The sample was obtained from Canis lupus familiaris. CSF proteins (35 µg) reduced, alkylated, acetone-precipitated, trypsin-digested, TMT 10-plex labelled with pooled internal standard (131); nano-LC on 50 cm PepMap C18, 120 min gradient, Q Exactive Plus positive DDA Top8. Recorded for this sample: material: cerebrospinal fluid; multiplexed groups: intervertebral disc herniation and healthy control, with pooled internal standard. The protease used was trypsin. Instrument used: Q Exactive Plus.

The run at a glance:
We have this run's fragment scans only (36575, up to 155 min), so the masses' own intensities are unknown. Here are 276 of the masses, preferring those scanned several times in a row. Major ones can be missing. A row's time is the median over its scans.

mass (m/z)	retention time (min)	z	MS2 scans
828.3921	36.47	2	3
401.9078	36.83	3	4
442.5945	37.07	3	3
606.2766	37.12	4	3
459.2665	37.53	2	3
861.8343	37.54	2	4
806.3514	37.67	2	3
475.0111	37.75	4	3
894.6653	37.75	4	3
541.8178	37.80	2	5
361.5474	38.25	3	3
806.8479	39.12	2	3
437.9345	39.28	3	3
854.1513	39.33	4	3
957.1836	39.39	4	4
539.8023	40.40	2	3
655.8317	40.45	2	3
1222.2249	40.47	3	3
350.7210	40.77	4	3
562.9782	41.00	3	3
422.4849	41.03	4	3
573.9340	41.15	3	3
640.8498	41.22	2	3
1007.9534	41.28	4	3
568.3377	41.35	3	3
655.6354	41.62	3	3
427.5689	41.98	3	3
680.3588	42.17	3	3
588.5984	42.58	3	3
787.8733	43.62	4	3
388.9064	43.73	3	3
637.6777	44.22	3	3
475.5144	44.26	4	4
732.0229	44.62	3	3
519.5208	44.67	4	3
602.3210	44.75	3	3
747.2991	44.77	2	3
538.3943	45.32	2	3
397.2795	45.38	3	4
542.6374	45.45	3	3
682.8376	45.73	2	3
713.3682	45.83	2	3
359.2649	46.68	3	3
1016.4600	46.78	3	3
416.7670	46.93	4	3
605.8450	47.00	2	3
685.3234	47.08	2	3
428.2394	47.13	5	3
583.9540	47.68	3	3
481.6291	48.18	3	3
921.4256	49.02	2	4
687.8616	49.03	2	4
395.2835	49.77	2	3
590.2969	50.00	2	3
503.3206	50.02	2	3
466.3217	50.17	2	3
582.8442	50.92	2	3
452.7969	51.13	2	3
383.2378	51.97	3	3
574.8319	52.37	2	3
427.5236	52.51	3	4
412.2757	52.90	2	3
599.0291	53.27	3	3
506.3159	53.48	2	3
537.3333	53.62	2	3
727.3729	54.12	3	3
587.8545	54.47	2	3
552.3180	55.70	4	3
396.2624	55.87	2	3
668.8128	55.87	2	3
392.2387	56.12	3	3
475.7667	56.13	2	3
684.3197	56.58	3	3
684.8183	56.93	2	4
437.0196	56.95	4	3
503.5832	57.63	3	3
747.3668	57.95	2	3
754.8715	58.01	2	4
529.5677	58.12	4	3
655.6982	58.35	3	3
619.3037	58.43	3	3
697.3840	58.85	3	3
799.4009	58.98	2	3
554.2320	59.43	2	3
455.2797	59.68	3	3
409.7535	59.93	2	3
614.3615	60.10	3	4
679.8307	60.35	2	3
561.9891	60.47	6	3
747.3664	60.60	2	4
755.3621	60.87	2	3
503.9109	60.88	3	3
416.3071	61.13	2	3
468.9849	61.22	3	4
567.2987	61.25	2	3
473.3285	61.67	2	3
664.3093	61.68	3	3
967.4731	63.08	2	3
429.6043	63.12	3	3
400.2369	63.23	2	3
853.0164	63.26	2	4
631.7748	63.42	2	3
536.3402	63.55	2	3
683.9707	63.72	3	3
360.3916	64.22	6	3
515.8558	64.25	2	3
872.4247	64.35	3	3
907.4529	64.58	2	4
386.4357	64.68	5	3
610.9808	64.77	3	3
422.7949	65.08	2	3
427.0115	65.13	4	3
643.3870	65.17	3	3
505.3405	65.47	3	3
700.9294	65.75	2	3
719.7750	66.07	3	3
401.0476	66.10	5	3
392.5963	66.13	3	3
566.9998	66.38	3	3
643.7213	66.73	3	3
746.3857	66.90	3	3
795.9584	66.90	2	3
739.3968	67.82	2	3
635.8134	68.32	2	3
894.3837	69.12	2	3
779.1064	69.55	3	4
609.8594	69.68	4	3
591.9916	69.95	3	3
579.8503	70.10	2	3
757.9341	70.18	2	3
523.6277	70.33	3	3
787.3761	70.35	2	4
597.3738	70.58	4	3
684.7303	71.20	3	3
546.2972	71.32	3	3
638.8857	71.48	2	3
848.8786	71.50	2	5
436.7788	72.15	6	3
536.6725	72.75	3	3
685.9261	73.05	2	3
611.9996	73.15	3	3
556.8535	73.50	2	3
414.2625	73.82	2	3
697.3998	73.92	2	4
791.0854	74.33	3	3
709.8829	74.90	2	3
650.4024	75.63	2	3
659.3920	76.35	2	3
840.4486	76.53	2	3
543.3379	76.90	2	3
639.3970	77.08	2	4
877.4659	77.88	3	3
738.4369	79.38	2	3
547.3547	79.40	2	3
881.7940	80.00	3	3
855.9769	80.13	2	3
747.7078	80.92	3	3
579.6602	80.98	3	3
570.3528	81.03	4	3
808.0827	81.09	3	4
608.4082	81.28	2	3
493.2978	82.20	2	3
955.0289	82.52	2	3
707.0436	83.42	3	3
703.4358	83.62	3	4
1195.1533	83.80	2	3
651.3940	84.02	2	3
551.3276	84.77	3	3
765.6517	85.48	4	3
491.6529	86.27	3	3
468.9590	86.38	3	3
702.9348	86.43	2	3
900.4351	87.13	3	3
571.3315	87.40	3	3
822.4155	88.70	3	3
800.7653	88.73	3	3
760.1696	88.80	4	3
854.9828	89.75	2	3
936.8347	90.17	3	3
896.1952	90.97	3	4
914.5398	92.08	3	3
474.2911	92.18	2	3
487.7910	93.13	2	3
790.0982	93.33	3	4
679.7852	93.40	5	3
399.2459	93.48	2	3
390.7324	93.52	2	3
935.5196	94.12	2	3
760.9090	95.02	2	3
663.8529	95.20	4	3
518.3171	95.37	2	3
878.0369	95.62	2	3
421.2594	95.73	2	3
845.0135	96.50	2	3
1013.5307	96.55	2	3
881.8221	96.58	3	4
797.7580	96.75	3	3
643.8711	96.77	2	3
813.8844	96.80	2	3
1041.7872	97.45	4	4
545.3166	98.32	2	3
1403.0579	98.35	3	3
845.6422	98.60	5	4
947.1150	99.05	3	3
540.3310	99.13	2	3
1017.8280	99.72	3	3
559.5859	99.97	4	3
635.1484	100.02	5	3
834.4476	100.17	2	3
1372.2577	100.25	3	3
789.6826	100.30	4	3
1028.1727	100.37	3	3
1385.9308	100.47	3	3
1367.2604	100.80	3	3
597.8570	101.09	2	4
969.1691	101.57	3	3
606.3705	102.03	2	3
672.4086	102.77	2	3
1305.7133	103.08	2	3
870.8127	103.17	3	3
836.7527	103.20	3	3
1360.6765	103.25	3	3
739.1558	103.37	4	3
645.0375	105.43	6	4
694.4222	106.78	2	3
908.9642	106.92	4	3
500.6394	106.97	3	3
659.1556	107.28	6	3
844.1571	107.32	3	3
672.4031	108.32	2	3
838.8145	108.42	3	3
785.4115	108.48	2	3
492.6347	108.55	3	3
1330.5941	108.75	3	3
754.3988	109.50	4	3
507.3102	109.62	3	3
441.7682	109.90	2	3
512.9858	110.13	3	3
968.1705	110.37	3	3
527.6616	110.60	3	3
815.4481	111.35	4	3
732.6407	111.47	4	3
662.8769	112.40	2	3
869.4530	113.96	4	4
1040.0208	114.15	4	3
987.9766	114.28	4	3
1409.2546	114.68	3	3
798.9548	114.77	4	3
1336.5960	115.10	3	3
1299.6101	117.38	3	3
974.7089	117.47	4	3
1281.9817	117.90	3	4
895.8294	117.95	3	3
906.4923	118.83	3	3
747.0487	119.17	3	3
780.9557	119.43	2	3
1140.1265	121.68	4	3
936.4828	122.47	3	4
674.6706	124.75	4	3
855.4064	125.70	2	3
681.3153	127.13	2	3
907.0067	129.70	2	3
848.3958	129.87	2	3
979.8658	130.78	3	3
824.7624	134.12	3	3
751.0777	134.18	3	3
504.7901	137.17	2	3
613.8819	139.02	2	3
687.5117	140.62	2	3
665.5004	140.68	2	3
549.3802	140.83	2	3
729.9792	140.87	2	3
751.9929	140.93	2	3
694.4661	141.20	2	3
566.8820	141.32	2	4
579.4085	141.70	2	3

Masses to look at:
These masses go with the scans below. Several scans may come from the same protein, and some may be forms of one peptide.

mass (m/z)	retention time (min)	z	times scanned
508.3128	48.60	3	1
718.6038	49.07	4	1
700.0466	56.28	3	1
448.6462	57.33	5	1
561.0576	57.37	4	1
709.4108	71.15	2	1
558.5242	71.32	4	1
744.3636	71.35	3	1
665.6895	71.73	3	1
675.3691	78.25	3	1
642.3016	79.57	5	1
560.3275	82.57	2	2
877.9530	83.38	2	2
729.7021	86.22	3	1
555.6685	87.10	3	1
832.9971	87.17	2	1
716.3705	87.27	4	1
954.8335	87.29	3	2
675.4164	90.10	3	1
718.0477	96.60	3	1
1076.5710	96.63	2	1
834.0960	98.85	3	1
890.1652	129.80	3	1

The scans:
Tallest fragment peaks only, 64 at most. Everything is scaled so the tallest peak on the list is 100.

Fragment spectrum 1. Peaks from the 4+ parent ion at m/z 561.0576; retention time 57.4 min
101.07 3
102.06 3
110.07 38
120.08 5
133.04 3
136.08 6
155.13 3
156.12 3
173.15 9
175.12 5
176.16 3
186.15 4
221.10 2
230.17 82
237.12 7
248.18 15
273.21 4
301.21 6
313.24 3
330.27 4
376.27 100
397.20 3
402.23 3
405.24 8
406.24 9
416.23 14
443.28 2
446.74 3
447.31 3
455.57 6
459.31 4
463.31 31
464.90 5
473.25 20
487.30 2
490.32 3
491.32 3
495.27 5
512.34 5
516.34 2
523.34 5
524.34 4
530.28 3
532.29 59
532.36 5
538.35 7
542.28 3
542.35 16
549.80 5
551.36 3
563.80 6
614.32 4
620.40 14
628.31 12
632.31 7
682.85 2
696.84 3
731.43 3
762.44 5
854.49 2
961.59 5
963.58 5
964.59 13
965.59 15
Best hit: [TMT6plex]-DRYEVPHEHVQPFK[TMT6plex] with an M+2 precursor, 99%
Protein: P-type domain-containing protein (A0A8C0QNL5)
Peak identities:
101.07 → immonium Q
102.06 → immonium E
110.07 → immonium H
120.08 → immonium F
136.08 → immonium Y
230.17 → whole tag
376.27 → y1
397.20 → b4²⁺
446.74 → b5²⁺
464.90 → b9³⁺
495.27 → b6²⁺
523.34 → y2
563.80 → b7²⁺
620.40 → y3
628.31 → b8²⁺
696.84 → b9²⁺
731.43 → y4-NH3

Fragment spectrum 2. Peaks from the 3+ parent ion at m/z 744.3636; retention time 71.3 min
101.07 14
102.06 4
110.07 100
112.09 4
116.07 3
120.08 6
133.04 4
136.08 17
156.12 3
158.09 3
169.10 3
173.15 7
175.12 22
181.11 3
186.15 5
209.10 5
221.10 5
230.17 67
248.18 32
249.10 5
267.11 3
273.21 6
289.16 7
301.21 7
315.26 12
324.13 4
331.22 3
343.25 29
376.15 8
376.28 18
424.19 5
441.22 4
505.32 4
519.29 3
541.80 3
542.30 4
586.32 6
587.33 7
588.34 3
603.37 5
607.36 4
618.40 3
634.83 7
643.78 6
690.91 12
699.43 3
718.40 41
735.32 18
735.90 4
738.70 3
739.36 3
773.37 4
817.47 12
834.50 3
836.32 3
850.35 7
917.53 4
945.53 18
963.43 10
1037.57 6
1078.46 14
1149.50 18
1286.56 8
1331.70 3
Best hit: [TMT6plex]-LPYDVQHADIDYMHER, 99%
Protein: P-type domain-containing protein (A0A8C0QNL5)
Peak identities:
101.07 → immonium Q
102.06 → immonium E
110.07 → immonium H
112.09 → immonium R-NH3
136.08 → immonium Y
158.09 → y1-NH3
175.12 → y1
181.11 → internal HA-CO
209.10 → internal HA
230.17 → whole tag
249.10 → internal HE-H2O
267.11 → internal HE
315.26 → a1
324.13 → internal HAD
343.25 → b1
376.15 → internal PYD
424.19 → y3-NH3
441.22 → y3
541.80 → b7²⁺
542.30 → b7²⁺ isotope
603.37 → b3
634.83 → b9²⁺
643.78 → y10²⁺
718.40 → b4
735.32 → y5
738.70 → prec-NH3³⁺
817.47 → b5
850.35 → y6
917.53 → a6
945.53 → b6
963.43 → y7
1078.46 → y8
1149.50 → y9
1286.56 → y10

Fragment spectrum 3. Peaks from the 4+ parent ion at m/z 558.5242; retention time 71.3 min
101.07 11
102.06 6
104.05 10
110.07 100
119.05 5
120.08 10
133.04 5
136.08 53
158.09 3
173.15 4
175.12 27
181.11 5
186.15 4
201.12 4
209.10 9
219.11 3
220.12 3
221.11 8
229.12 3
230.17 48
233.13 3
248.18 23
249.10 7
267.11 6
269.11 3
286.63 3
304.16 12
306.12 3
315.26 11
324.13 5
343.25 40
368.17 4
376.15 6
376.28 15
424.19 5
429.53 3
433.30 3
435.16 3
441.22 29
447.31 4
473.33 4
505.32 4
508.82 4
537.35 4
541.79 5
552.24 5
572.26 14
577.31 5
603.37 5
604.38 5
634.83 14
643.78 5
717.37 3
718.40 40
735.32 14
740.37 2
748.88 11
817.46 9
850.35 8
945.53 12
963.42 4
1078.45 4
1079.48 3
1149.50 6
Same neutral mass as scan 2, in a different charge state and at about the same time. Recurring here: that scan's y1, y3, y5, y6, y7, y8, y9 and y10²⁺.
Best hit: [TMT6plex]-LPYDVQHADIDYMHER, 99%
Protein: P-type domain-containing protein (A0A8C0QNL5)
Peak identities:
101.07 → immonium Q
102.06 → immonium E
104.05 → immonium M
110.07 → immonium H
136.08 → immonium Y
158.09 → y1-NH3
175.12 → y1
181.11 → internal HA-CO
201.12 → internal DI-CO
209.10 → internal HA
221.11 → y3²⁺
229.12 → internal DI
230.17 → whole tag
269.11 → internal MH
286.63 → y4²⁺
304.16 → y2
315.26 → a1
324.13 → internal HAD
343.25 → b1
368.17 → y5²⁺
376.15 → internal PYD
424.19 → y3-NH3
429.53 → y10³⁺
441.22 → y3
541.79 → b7²⁺
572.26 → y4
577.31 → b8²⁺
603.37 → b3
634.83 → b9²⁺
643.78 → y10²⁺
718.40 → b4
735.32 → y5
740.37 → b11-NH3²⁺
748.88 → b11²⁺
817.46 → b5
850.35 → y6
945.53 → b6
963.42 → y7
1078.45 → y8
1149.50 → y9

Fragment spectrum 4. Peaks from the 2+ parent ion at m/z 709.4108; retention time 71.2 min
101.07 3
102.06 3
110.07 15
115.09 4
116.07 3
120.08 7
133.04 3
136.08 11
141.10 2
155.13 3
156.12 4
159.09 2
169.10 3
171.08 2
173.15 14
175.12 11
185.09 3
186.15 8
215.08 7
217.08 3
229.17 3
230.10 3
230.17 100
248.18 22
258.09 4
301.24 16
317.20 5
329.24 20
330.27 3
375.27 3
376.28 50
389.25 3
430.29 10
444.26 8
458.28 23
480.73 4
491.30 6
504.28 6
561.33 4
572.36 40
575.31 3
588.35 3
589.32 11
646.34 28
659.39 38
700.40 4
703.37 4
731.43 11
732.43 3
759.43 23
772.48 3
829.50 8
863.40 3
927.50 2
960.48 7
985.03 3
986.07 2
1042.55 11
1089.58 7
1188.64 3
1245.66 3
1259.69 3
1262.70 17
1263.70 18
Best hit: [TMT6plex]-VEMGLPADK[TMT6plex], 99%
Protein: P-type domain-containing protein (A0A8C0QNL5)
Peak identities:
102.06 → immonium E
141.10 → internal PA-CO
169.10 → internal PA
230.17 → whole tag
301.24 → a1
329.24 → b1
376.28 → y1
430.29 → a2
458.28 → b2
491.30 → y2
561.33 → a3
589.32 → b3
646.34 → b4
659.39 → y4
700.40 → prec-H2O²⁺
731.43 → a5
759.43 → b5
772.48 → y5
829.50 → y6
1042.55 → b8
1089.58 → y8

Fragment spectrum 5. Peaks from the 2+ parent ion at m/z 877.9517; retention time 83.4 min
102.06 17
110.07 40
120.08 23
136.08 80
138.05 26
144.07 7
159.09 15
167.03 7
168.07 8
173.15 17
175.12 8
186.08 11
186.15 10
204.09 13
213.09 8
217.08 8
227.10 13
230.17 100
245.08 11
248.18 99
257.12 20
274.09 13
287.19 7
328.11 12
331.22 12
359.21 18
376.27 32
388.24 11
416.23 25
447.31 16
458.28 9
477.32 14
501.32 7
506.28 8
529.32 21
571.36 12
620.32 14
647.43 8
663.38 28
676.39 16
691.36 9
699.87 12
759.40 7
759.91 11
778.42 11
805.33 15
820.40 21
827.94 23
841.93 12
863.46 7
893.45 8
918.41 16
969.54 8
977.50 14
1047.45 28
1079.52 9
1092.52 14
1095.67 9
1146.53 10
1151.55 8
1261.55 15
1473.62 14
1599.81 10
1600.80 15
Best hit: [TMT6plex]-GELFWDDGETK[TMT6plex], 99%
Protein: P-type domain-containing protein (A0A8C0QNL5)
Peak identities:
102.06 → immonium E
120.08 → immonium F
159.09 → immonium W
230.17 → whole tag
287.19 → b1
376.27 → y1
388.24 → a2
416.23 → b2
477.32 → y2
501.32 → a3
529.32 → b3
663.38 → y4
676.39 → b4
778.42 → y5
893.45 → y6
977.50 → b6
1079.52 → y7
1092.52 → b7

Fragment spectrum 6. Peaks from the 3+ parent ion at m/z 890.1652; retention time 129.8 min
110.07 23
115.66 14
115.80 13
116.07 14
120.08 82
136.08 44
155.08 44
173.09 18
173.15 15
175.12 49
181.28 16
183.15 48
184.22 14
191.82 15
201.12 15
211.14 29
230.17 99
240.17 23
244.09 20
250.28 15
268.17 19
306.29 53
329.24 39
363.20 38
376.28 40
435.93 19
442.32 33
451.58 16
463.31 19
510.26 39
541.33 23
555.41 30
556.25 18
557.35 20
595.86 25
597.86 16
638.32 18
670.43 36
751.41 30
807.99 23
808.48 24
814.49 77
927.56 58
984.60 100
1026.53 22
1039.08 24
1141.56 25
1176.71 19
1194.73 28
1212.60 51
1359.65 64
Best hit: [TMT6plex]-VLLDSGIGPLLFADQFLQFSTR with an M+2 precursor, 99%
Protein: P-type domain-containing protein (A0A8C0QNL5)
Peak identities:
120.08 → immonium F
155.08 → internal GP
175.12 → y1
183.15 → internal PL-CO
211.14 → internal PL
230.17 → whole tag
244.09 → internal DQ
268.17 → internal IGP
329.24 → b1
363.20 → y3
442.32 → b2
510.26 → y4
555.41 → b3
638.32 → y5
670.43 → b4
751.41 → y6
814.49 → b6
927.56 → b7
984.60 → b8
1026.53 → y8
1141.56 → y9
1176.71 → b10-H2O
1194.73 → b10
1212.60 → y10
1359.65 → y11

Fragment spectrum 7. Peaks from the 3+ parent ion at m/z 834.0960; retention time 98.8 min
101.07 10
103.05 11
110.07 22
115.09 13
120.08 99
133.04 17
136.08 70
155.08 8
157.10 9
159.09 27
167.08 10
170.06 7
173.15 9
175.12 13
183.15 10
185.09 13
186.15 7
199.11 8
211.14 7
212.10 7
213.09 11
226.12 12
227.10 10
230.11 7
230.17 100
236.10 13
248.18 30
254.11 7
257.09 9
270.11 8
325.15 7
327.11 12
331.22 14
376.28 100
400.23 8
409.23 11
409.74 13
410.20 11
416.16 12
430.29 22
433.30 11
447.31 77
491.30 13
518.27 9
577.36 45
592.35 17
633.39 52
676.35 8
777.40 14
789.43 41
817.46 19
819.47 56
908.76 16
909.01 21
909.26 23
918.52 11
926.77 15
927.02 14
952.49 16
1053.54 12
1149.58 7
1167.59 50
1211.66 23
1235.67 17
Best hit: [TMT6plex]-TVFPDYTNPSC[Carbamidomethyl]AVWWAK[TMT6plex], 99%
Protein: P-type domain-containing protein (A0A8C0QNL5)
Peak identities:
120.08 → immonium F
133.04 → immonium C(cam)
136.08 → immonium Y
157.10 → internal PS-CO
159.09 → immonium W
167.08 → internal PS-H2O
185.09 → internal PS
212.10 → internal NP
213.09 → internal PD
230.17 → whole tag
331.22 → b1
376.28 → y1
416.16 → internal PSC[Carbamidomethyl]A
430.29 → b2
447.31 → y2
577.36 → b3
633.39 → y3
789.43 → b5
819.47 → y4
952.49 → b6
1053.54 → b7
1149.58 → b8-H2O
1167.59 → b8

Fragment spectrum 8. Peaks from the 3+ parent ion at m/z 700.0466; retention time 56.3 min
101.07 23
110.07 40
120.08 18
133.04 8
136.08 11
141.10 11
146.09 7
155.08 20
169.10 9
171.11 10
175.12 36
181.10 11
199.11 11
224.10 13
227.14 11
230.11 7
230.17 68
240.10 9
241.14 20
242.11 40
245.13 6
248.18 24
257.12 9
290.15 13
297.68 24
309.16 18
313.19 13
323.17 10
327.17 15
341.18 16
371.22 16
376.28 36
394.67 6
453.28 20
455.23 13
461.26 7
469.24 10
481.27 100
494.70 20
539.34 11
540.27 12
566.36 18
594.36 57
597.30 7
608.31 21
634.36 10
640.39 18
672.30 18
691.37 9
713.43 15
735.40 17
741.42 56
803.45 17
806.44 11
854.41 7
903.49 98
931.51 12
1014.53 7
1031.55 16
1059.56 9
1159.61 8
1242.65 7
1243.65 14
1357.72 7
Best hit: [TMT6plex]-GGHIFPTQQPATTTVASR, 99%
Protein: P-type domain-containing protein (A0A8C0QNL5)
Peak identities:
101.07 → immonium Q
110.07 → immonium H
120.08 → immonium F
141.10 → internal PA-CO
169.10 → internal PA
171.11 → internal VA
175.12 → y1
181.10 → internal PT-H2O
199.11 → internal PT
230.11 → internal TQ
230.17 → whole tag
241.14 → b3²⁺
245.13 → y2-NH3
257.12 → internal QQ
297.68 → b4²⁺
309.16 → internal PTQ-H2O
327.17 → internal PTQ
371.22 → b5²⁺
453.28 → a3
455.23 → internal PTQQ
461.26 → b7-H2O²⁺
481.27 → b3
566.36 → a4
594.36 → b4
634.36 → y6
713.43 → a5
735.40 → y7
741.42 → b5
806.44 → y8
903.49 → y9
1014.53 → y10-NH3
1031.55 → y10
1159.61 → y11
1242.65 → y12-H2O
1357.72 → y13

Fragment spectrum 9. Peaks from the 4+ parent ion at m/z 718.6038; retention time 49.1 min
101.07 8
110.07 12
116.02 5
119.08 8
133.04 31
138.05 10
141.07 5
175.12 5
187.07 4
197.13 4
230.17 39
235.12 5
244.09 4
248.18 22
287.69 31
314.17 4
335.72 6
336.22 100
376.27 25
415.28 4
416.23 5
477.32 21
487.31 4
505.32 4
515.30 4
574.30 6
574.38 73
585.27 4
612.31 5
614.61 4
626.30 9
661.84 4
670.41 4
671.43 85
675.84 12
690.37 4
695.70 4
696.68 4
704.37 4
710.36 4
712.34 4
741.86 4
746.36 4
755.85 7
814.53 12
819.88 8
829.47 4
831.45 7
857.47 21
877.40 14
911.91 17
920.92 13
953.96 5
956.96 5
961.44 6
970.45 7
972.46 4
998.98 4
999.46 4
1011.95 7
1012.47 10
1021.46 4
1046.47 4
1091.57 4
Best hit: ADQQGK[TMT6plex]PHC[Carbamidomethyl]VC[Carbamidomethyl]QDSVTC[Carbamidomethyl]PPTK[TMT6plex], 99%
Protein: SPARC (SPARCL1, A0A8P0PH25)
Peak identities:
101.07 → immonium Q
110.07 → immonium H
133.04 → immonium C(cam)
187.07 → b2
230.17 → whole tag
235.12 → internal PH
244.09 → internal DQ
287.69 → y3²⁺
336.22 → y4²⁺
376.27 → y1
415.28 → internal GK[TMT6plex]
416.23 → y5²⁺
477.32 → y2
574.38 → y3
585.27 → b13³⁺
626.30 → b9²⁺
671.43 → y4
675.84 → b10²⁺
755.85 → b11²⁺
819.88 → b12²⁺
829.47 → a6
831.45 → y5
857.47 → b6
877.40 → b13²⁺
911.91 → b14-H2O²⁺
920.92 → b14²⁺
961.44 → b15-H2O²⁺
970.45 → b15²⁺
999.46 → y15-NH3²⁺
1011.95 → b16-H2O²⁺
1012.47 → b16-NH3²⁺
1091.57 → b8

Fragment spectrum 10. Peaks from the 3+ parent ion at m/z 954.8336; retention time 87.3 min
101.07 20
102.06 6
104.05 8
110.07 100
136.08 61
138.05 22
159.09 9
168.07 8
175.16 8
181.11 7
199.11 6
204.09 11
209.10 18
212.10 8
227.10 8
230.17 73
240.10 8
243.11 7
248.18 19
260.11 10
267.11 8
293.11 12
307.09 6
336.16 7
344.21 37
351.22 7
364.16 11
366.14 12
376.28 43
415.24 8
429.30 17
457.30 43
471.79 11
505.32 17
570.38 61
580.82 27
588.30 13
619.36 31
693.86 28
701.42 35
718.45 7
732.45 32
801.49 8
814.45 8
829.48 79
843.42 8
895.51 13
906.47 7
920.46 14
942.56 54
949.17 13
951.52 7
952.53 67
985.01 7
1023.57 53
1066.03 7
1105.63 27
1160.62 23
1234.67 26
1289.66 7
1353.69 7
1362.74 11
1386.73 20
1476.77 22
Best hit: [TMT6plex]-NILMQLYEQNPEHAGYLNEK[TMT6plex], 99%
Protein: SPARC (SPARCL1, A0A8P0PH25)
Peak identities:
101.07 → immonium Q
102.06 → immonium E
104.05 → immonium M
110.07 → immonium H
136.08 → immonium Y
181.11 → internal HA-CO
199.11 → internal PE-CO
209.10 → internal HA
212.10 → internal NP
227.10 → internal PE
230.17 → whole tag
243.11 → internal QN
260.11 → internal MQ
267.11 → internal EH
293.11 → internal YE
344.21 → b1
364.16 → internal PEH
376.28 → y1
429.30 → a2
457.30 → b2
505.32 → y2
570.38 → b3
580.82 → y8²⁺
619.36 → y3
693.86 → y10²⁺
701.42 → b4
732.45 → y4
801.49 → a5
829.48 → b5
895.51 → y5
920.46 → b13²⁺
942.56 → b6
949.17 → prec-NH3³⁺
952.53 → y6
1023.57 → y7
1066.03 → b16²⁺
1105.63 → b7
1160.62 → y8
1234.67 → b8
1289.66 → y9
1386.73 → y10
1476.77 → b10

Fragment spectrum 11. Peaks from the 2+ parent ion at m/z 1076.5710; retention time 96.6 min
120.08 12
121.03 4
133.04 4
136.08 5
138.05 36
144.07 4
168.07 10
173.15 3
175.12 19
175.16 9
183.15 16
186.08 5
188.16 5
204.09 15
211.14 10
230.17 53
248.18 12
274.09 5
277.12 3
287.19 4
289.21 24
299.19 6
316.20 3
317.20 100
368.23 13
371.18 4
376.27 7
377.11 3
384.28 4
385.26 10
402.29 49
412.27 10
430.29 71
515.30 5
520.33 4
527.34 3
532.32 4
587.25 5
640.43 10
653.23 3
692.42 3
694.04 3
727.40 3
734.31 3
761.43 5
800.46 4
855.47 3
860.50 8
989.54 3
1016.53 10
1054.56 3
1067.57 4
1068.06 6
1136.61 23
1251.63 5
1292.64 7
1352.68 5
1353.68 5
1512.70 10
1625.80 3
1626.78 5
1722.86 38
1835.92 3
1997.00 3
Best hit: [TMT6plex]-SIPIC[Carbamidomethyl]TDFEVTQFPLR, 99%
Protein: SPARC (SPARCL1, A0A8P0PH25)
Peak identities:
120.08 → immonium F
133.04 → immonium C(cam)
175.12 → y1
183.15 → internal IP-CO
211.14 → internal IP
230.17 → whole tag
277.12 → internal FE
289.21 → a1
317.20 → b1
368.23 → y3-NH3
371.18 → internal PIC[Carbamidomethyl]
377.11 → internal C[Carbamidomethyl]TD
385.26 → y3
402.29 → a2
412.27 → b2-H2O
430.29 → b2
515.30 → y4-NH3
527.34 → b3
532.32 → y4
587.25 → internal PIC[Carbamidomethyl]TD
640.43 → b4
734.31 → internal PIC[Carbamidomethyl]TDF
761.43 → y6
800.46 → b5
860.50 → y7
989.54 → y8
1016.53 → b7
1067.57 → prec-H2O²⁺
1068.06 → prec-NH3²⁺
1136.61 → y9
1251.63 → y10
1292.64 → b9
1352.68 → y11
1353.68 → y11 isotope
1512.70 → y12
1625.80 → y13
1722.86 → y14
1835.92 → y15

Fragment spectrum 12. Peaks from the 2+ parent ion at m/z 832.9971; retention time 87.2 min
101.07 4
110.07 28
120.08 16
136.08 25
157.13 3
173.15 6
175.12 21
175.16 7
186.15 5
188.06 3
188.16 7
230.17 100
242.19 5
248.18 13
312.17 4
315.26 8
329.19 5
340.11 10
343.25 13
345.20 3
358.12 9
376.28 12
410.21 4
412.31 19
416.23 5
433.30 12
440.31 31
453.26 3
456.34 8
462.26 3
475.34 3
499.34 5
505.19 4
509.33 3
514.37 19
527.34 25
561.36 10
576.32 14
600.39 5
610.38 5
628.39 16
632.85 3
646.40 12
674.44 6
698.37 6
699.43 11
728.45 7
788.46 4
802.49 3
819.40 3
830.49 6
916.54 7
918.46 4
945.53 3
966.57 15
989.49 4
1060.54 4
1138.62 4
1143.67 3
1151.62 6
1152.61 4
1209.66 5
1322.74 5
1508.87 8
Best hit: [TMT6plex]-LLAGDHSIDLLLR, 99%
Protein: SPARC (SPARCL1, A0A8P0PH25)
Peak identities:
110.07 → immonium H
175.12 → y1
230.17 → whole tag
315.26 → a1
343.25 → b1
453.26 → b7-H2O²⁺
456.34 → b2
462.26 → b7²⁺
514.37 → y4
576.32 → b9²⁺
632.85 → b10²⁺
699.43 → b5
966.57 → y8
1138.62 → y10
1151.62 → b9
1209.66 → y11
1322.74 → y12

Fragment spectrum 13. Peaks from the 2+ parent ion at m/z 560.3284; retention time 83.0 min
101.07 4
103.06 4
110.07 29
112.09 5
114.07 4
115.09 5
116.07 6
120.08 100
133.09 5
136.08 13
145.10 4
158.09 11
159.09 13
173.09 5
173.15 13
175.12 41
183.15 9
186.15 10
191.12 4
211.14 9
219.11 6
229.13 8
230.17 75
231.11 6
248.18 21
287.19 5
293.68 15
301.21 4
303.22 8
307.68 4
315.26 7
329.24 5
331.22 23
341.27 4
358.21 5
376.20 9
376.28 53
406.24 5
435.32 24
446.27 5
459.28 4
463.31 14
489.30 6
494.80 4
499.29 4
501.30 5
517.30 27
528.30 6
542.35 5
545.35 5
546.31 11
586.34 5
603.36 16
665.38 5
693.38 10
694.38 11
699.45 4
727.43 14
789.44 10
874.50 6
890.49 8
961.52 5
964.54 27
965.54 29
Best hit: [TMT6plex]-TWPIFAR, 98%
Protein: P-type domain-containing protein (A0A8C0QNL5)
Peak identities:
112.09 → immonium R-NH3
120.08 → immonium F
158.09 → y1-NH3
159.09 → immonium W
175.12 → y1
229.13 → y2-NH3
230.17 → whole tag
303.22 → a1
331.22 → b1
358.21 → internal PIF
489.30 → a2
499.29 → b2-H2O
517.30 → b2
586.34 → y5-NH3
603.36 → y5
727.43 → b4
789.44 → y6
874.50 → b5

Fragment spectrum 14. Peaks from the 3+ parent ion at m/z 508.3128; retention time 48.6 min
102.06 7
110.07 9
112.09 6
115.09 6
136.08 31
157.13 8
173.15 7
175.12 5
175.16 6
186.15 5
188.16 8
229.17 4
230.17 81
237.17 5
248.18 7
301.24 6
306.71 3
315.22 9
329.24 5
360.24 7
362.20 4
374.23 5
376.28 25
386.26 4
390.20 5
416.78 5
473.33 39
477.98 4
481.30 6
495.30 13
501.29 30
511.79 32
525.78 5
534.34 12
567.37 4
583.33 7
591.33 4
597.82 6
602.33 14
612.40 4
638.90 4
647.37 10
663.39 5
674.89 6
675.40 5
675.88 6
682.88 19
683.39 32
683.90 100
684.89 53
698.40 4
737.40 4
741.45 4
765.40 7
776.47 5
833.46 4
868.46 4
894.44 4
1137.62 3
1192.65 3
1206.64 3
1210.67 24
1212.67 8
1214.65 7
Best hit: [TMT6plex]-C[Carbamidomethyl]K[TMT6plex]LEGTK[TMT6plex], 90%
Protein: SPARC (SPARCL1, A0A8P0PH25)
Peak identities:
102.06 → immonium E
230.17 → whole tag
362.20 → a1
374.23 → b2²⁺
376.28 → y1
390.20 → b1
495.30 → b4²⁺
534.34 → y3
567.37 → y6²⁺
663.39 → y4
776.47 → y5
Another precursor seems to contribute: [TMT6plex]-VGDTYERPK[TMT6plex] [z=3] - b2 386.26, y2 473.33, b3 501.29, b4 602.33, b5 765.40, b6 894.44

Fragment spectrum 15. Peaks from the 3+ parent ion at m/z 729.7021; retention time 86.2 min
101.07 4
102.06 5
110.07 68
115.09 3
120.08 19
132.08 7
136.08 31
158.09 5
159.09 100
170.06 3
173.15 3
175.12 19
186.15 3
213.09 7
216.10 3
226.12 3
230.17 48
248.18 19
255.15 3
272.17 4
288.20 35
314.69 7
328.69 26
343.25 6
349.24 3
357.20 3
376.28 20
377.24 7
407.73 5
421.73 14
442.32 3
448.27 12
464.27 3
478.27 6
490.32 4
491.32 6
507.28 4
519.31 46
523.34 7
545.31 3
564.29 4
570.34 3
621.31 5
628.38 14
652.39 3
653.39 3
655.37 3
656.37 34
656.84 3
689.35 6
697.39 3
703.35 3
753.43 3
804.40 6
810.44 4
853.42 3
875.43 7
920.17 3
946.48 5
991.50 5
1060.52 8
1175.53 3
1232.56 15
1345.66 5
Best hit: [TMT6plex]-FAAHWLGDNAATWNDLR, 99%
Protein: P-type domain-containing protein (A0A8C0QNL5)
Peak identities:
110.07 → immonium H
120.08 → immonium F
158.09 → y1-NH3
159.09 → immonium W
175.12 → y1
230.17 → whole tag
288.20 → y2
328.69 → b4²⁺
349.24 → a1
377.24 → b1
421.73 → b5²⁺
448.27 → b2
478.27 → b6²⁺
491.32 → a3
519.31 → b3
564.29 → b8²⁺
621.31 → b9²⁺
628.38 → a4
656.37 → b4
656.84 → b10²⁺
703.35 → y5
804.40 → y6
875.43 → y7
946.48 → y8
1060.52 → y9
1175.53 → y10
1232.56 → y11

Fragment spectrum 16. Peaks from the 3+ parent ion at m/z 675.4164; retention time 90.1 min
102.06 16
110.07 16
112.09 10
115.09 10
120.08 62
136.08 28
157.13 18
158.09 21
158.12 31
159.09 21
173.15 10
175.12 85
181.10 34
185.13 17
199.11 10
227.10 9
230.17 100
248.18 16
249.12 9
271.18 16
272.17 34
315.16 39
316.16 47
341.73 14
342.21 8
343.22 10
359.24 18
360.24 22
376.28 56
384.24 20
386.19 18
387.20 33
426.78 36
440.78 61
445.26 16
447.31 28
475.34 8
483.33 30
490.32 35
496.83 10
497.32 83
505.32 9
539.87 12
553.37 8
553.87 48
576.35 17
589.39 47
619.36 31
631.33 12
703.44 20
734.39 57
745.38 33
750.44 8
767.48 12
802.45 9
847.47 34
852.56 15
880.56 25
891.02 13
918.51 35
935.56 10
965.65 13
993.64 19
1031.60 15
Best hit: [TMT6plex]-RNPLGLIIALDENK[TMT6plex], 99%
Protein: P-type domain-containing protein (A0A8C0QNL5)
Peak identities:
102.06 → immonium E
112.09 → immonium R-NH3
230.17 → whole tag
376.28 → y1
384.24 → b5²⁺
440.78 → b6²⁺
490.32 → y2
497.32 → b7²⁺
553.87 → b8²⁺
589.39 → b9²⁺
619.36 → y3
703.44 → b11²⁺
734.39 → y4
750.44 → b5-NH3
767.48 → b5
847.47 → y5
852.56 → a6
880.56 → b6
918.51 → y6
965.65 → a7
993.64 → b7
1031.60 → y7

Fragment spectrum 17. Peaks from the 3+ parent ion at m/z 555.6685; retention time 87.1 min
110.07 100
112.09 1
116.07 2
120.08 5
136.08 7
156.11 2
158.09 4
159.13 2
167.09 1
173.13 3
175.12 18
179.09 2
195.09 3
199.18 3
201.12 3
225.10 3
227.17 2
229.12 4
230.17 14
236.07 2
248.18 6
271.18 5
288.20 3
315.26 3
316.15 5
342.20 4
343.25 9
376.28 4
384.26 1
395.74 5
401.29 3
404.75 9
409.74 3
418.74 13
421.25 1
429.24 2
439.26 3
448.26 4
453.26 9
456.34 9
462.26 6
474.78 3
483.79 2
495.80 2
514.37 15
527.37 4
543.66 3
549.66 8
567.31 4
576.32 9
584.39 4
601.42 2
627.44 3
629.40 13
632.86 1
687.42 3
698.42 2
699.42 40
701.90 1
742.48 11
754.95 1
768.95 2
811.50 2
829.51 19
Same neutral mass as scan 12, in a different charge state and at about the same time. Recurring here: that scan's b1, b2, b5, b7²⁺, b9²⁺, b10²⁺, y1 and y4.
Best hit: [TMT6plex]-LLAGDHSIDLLLR, 99%
Protein: SPARC (SPARCL1, A0A8P0PH25)
Peak identities:
110.07 → immonium H
112.09 → immonium R-NH3
158.09 → y1-NH3
173.13 → internal SI-CO
175.12 → y1
199.18 → internal LL-CO
201.12 → internal SI
225.10 → internal HS
227.17 → internal LL
229.12 → internal ID
230.17 → whole tag
271.18 → y2-NH3
288.20 → y2
315.26 → a1
316.15 → internal SID
342.20 → internal IDL
343.25 → b1
384.26 → y3-NH3
401.29 → y3
409.74 → b6-H2O²⁺
418.74 → b6²⁺
429.24 → internal SIDL
453.26 → b7-H2O²⁺
456.34 → b2
462.26 → b7²⁺
474.78 → y8-H2O²⁺
483.79 → y8²⁺
514.37 → y4
527.37 → b3
549.66 → prec-H2O³⁺
567.31 → b9-H2O²⁺
576.32 → b9²⁺
584.39 → b4
629.40 → y5
632.86 → b10²⁺
699.42 → b5
742.48 → y6
811.50 → y7-H2O
829.51 → y7

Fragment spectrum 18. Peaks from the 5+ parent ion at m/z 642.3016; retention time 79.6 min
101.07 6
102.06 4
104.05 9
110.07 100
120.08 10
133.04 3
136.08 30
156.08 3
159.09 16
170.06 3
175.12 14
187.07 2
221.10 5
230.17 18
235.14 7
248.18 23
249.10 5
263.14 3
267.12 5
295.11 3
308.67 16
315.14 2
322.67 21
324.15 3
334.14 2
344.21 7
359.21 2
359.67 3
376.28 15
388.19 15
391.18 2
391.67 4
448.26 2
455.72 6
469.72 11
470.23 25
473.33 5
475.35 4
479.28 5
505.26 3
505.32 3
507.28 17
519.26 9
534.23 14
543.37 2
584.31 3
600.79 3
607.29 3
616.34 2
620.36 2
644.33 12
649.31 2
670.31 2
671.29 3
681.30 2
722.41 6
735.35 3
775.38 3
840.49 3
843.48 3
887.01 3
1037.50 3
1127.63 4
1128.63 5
Best hit: [TMT6plex]-NYHMYVYPVHWQFGELDQHPM[Oxidation]DR, 99%
Protein: SPARC (SPARCL1, A0A8P0PH25)
Peak identities:
101.07 → immonium Q
102.06 → immonium E
104.05 → immonium M
110.07 → immonium H
120.08 → immonium F
136.08 → immonium Y
159.09 → immonium W
175.12 → y1
187.07 → internal GE
230.17 → whole tag
235.14 → internal YV-CO
263.14 → internal YV
267.12 → internal MY-CO
295.11 → internal MY
315.14 → internal WQ
322.67 → b3²⁺
324.15 → internal HW
334.14 → internal FGE
344.21 → b1
388.19 → b4²⁺
391.18 → y6-H2O²⁺
391.67 → y6-NH3²⁺
469.72 → b5²⁺
470.23 → y4-CH4SO
479.28 → a2
507.28 → b2
519.26 → b6²⁺
534.23 → y4
600.79 → b7²⁺
607.29 → y5-CH4SO
616.34 → a3
644.33 → b3
649.31 → b8²⁺
671.29 → y5
735.35 → y6-CH4SO
775.38 → b4
1037.50 → b6

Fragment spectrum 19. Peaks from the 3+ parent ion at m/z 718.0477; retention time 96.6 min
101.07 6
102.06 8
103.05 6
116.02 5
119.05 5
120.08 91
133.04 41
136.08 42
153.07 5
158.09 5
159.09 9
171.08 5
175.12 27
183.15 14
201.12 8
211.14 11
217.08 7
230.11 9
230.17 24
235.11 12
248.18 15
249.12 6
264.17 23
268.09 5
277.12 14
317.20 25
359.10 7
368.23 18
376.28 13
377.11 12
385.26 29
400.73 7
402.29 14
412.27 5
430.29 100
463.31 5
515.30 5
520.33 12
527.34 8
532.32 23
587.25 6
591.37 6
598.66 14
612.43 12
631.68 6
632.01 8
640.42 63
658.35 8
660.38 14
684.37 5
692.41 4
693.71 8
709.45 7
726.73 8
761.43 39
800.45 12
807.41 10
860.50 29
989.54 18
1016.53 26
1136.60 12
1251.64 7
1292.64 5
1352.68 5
The same neutral mass as scan 11, in a different charge state and at about the same time. Shared peaks include scan 11's y3, y4, y6, y7, y8, y9, y10 and y11.
Best hit: [TMT6plex]-SIPIC[Carbamidomethyl]TDFEVTQFPLR, 99%
Protein: SPARC (SPARCL1, A0A8P0PH25)
Peak identities:
101.07 → immonium Q
102.06 → immonium E
120.08 → immonium F
133.04 → immonium C(cam)
158.09 → y1-NH3
175.12 → y1
183.15 → internal IP-CO
201.12 → internal VT
211.14 → internal IP
217.08 → internal TD
230.11 → internal TQ
230.17 → whole tag
249.12 → internal FE-CO
277.12 → internal FE
317.20 → b1
359.10 → internal C[Carbamidomethyl]TD-H2O
368.23 → y3-NH3
377.11 → internal C[Carbamidomethyl]TD
385.26 → y3
402.29 → a2
412.27 → b2-H2O
430.29 → b2
515.30 → y4-NH3
527.34 → b3
532.32 → y4
587.25 → internal PIC[Carbamidomethyl]TD
612.43 → a4
640.42 → b4
660.38 → y5
761.43 → y6
800.45 → b5
860.50 → y7
989.54 → y8
1016.53 → b7
1136.60 → y9
1251.64 → y10
1292.64 → b9
1352.68 → y11

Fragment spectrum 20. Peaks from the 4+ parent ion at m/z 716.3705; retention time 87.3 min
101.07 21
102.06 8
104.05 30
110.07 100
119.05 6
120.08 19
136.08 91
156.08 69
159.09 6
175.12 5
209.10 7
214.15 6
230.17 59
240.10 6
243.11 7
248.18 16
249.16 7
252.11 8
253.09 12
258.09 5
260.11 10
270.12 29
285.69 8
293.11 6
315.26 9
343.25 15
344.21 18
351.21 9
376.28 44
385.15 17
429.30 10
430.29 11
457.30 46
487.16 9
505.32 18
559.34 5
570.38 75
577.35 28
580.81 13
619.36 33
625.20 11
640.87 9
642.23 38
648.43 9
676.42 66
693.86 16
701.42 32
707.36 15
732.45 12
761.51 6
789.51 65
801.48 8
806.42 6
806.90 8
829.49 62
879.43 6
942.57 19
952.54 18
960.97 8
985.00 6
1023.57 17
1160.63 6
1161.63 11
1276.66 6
The same neutral mass as scan 10, in a different charge state and at about the same time. Shared peaks include that scan's y2, y3, y4, y6, y7, y8, y8²⁺ and y10²⁺.
Best hit: [TMT6plex]-NILMQLYEQNPEHAGYLNEK[TMT6plex], 90%
Protein: SPARC (SPARCL1, A0A8P0PH25)
Peak identities:
101.07 → immonium Q
102.06 → immonium E
104.05 → immonium M
110.07 → immonium H
136.08 → immonium Y
209.10 → internal HA
230.17 → whole tag
260.11 → internal MQ
293.11 → internal YE
344.21 → b1
376.28 → y1
429.30 → a2
457.30 → b2
505.32 → y2
570.38 → b3
580.81 → y8²⁺
619.36 → y3
693.86 → y10²⁺
701.42 → b4
732.45 → y4
829.49 → b5
879.43 → y13²⁺
942.57 → b6
952.54 → y6
960.97 → y14²⁺
1023.57 → y7
1160.63 → y8

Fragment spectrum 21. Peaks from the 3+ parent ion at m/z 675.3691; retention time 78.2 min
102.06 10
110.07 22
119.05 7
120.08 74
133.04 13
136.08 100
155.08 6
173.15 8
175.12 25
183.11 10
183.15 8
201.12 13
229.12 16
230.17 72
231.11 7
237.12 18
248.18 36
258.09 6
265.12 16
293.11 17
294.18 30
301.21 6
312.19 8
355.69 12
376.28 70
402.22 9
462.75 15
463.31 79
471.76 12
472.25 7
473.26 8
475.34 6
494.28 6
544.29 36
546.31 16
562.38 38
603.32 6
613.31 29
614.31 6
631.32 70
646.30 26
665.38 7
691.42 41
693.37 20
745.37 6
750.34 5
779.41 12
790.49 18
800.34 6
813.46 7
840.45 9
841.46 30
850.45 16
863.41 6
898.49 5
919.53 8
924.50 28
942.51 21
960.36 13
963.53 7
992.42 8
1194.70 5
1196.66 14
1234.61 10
Best hit: [TMT6plex]-GDAASPLTYEVEVSK[TMT6plex], 99%
Protein: P-type domain-containing protein (A0A8C0QNL5)
Peak identities:
102.06 → immonium E
136.08 → immonium Y
201.12 → internal EV-CO
229.12 → internal EV
230.17 → whole tag
237.12 → internal TY-CO
265.12 → internal TY
293.11 → internal YE
294.18 → internal PLT-H2O
312.19 → internal PLT
376.28 → y1
402.22 → b2
463.31 → y2
473.26 → b3
544.29 → b4
562.38 → y3
613.31 → b5-H2O
631.32 → b5
691.42 → y4
790.49 → y5
813.46 → a7
841.46 → b7
919.53 → y6
924.50 → b8-H2O
942.51 → b8
1234.61 → b10

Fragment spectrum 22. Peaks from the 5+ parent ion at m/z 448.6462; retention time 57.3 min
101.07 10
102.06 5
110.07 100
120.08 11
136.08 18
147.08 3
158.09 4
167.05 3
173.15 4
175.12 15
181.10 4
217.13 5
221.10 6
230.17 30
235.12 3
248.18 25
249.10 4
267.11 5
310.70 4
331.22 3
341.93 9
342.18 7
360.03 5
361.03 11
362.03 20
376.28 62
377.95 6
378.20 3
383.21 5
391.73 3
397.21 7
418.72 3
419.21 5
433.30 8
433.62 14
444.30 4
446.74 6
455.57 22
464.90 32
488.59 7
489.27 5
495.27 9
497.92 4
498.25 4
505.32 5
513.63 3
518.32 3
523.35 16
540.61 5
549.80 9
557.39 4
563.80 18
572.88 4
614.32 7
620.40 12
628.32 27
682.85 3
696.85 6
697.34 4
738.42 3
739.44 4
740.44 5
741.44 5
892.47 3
Best hit: [TMT6plex]-DRYEVPHEHVQPFK[TMT6plex], 99%
Protein: P-type domain-containing protein (A0A8C0QNL5)
Peak identities:
101.07 → immonium Q
102.06 → immonium E
110.07 → immonium H
120.08 → immonium F
136.08 → immonium Y
230.17 → whole tag
235.12 → internal PH
249.10 → internal HE-H2O
267.11 → internal HE
310.70 → y3²⁺
376.28 → y1
397.21 → b4²⁺
419.21 → b8³⁺
446.74 → b5²⁺
464.90 → b9³⁺
495.27 → b6²⁺
497.92 → b10³⁺
523.35 → y2
540.61 → b11³⁺
563.80 → b7²⁺
620.40 → y3
628.32 → b8²⁺
696.85 → b9²⁺
892.47 → b5

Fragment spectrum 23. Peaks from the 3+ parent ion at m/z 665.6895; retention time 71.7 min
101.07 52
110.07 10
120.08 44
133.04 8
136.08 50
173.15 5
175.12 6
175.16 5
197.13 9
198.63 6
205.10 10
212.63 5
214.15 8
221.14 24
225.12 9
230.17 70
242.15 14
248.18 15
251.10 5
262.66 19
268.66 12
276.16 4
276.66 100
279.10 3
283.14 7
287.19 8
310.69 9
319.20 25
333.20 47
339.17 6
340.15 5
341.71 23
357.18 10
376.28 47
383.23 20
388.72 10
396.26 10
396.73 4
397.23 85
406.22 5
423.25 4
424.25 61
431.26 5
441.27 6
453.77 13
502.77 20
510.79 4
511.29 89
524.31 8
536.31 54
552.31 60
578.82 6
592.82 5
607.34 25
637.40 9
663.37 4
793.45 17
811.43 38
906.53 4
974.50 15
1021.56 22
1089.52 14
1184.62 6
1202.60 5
Best hit: [TMT6plex]-GHQLQLDYFGAC[Carbamidomethyl]K[TMT6plex], 99%
Protein: SPARC (SPARCL1, A0A8P0PH25)
Peak identities:
101.07 → immonium Q
110.07 → immonium H
120.08 → immonium F
133.04 → immonium C(cam)
136.08 → immonium Y
205.10 → internal FG
212.63 → b2²⁺
214.15 → internal QL-CO
230.17 → whole tag
242.15 → internal QL
251.10 → internal DY-CO
268.66 → y2²⁺
276.66 → b3²⁺
279.10 → internal DY
287.19 → b1
333.20 → b4²⁺
357.18 → internal QLD
376.28 → y1
388.72 → b5-NH3²⁺
396.26 → a2
397.23 → b5²⁺
406.22 → y5²⁺
424.25 → b2
453.77 → b6²⁺
502.77 → b7-NH3²⁺
511.29 → b7²⁺
524.31 → a3
536.31 → y2
552.31 → b3
592.82 → b8²⁺
607.34 → y3
793.45 → b5
811.43 → y5
906.53 → b6
974.50 → y6
1021.56 → b7
1089.52 → y7
1184.62 → b8
1202.60 → y8

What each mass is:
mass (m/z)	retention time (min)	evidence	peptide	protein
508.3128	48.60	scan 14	[TMT6plex]-C[Carbamidomethyl]K[TMT6plex]LEGTK[TMT6plex]	SPARCL1
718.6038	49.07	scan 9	ADQQGK[TMT6plex]PHC[Carbamidomethyl]VC[Carbamidomethyl]QDSVTC[Carbamidomethyl]PPTK[TMT6plex]	SPARCL1
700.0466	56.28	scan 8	[TMT6plex]-GGHIFPTQQPATTTVASR	P-type domain-containing protein (A0A8C0QNL5)
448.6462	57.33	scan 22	[TMT6plex]-DRYEVPHEHVQPFK[TMT6plex]	P-type domain-containing protein (A0A8C0QNL5)
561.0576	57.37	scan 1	[TMT6plex]-DRYEVPHEHVQPFK[TMT6plex] with an M+2 precursor	P-type domain-containing protein (A0A8C0QNL5)
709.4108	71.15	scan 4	[TMT6plex]-VEMGLPADK[TMT6plex]	P-type domain-containing protein (A0A8C0QNL5)
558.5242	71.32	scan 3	[TMT6plex]-LPYDVQHADIDYMHER	P-type domain-containing protein (A0A8C0QNL5)
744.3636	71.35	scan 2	[TMT6plex]-LPYDVQHADIDYMHER	P-type domain-containing protein (A0A8C0QNL5)
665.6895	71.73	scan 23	[TMT6plex]-GHQLQLDYFGAC[Carbamidomethyl]K[TMT6plex]	SPARCL1
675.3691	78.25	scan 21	[TMT6plex]-GDAASPLTYEVEVSK[TMT6plex]	P-type domain-containing protein (A0A8C0QNL5)
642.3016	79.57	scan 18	[TMT6plex]-NYHMYVYPVHWQFGELDQHPM[Oxidation]DR	SPARCL1
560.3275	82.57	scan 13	[TMT6plex]-TWPIFAR	P-type domain-containing protein (A0A8C0QNL5)
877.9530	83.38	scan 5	[TMT6plex]-GELFWDDGETK[TMT6plex]	P-type domain-containing protein (A0A8C0QNL5)
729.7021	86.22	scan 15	[TMT6plex]-FAAHWLGDNAATWNDLR	P-type domain-containing protein (A0A8C0QNL5)
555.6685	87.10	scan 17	[TMT6plex]-LLAGDHSIDLLLR	SPARCL1
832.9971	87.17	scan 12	[TMT6plex]-LLAGDHSIDLLLR	SPARCL1
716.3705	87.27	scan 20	[TMT6plex]-NILMQLYEQNPEHAGYLNEK[TMT6plex]	SPARCL1
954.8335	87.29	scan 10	[TMT6plex]-NILMQLYEQNPEHAGYLNEK[TMT6plex]	SPARCL1
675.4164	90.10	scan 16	[TMT6plex]-RNPLGLIIALDENK[TMT6plex]	P-type domain-containing protein (A0A8C0QNL5)
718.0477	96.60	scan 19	[TMT6plex]-SIPIC[Carbamidomethyl]TDFEVTQFPLR	SPARCL1
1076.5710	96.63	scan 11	[TMT6plex]-SIPIC[Carbamidomethyl]TDFEVTQFPLR	SPARCL1
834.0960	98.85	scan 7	[TMT6plex]-TVFPDYTNPSC[Carbamidomethyl]AVWWAK[TMT6plex]	P-type domain-containing protein (A0A8C0QNL5)
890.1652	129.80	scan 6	[TMT6plex]-VLLDSGIGPLLFADQFLQFSTR with an M+2 precursor	P-type domain-containing protein (A0A8C0QNL5)

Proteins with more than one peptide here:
- Scans 1, 2, 3, 4, 5, 6, 7, 8, 13, 15, 16, 21 and 22: 11 peptides of P-type domain-containing protein (A0A8C0QNL5). These scans cover residues 167-195, 210-231, 256-262, 379-394, 470-486, 595-611, 776-784, 791-822 and 826-836 of its 1831 residues.
- Scans 9, 10, 11, 12, 14, 17, 18, 19, 20 and 23: 7 peptides of SPARC (SPARCL1, A0A8P0PH25). These scans cover residues 464-484, 508-514, 516-544, 551-570, 585-597 and 602-624 of its 682 residues.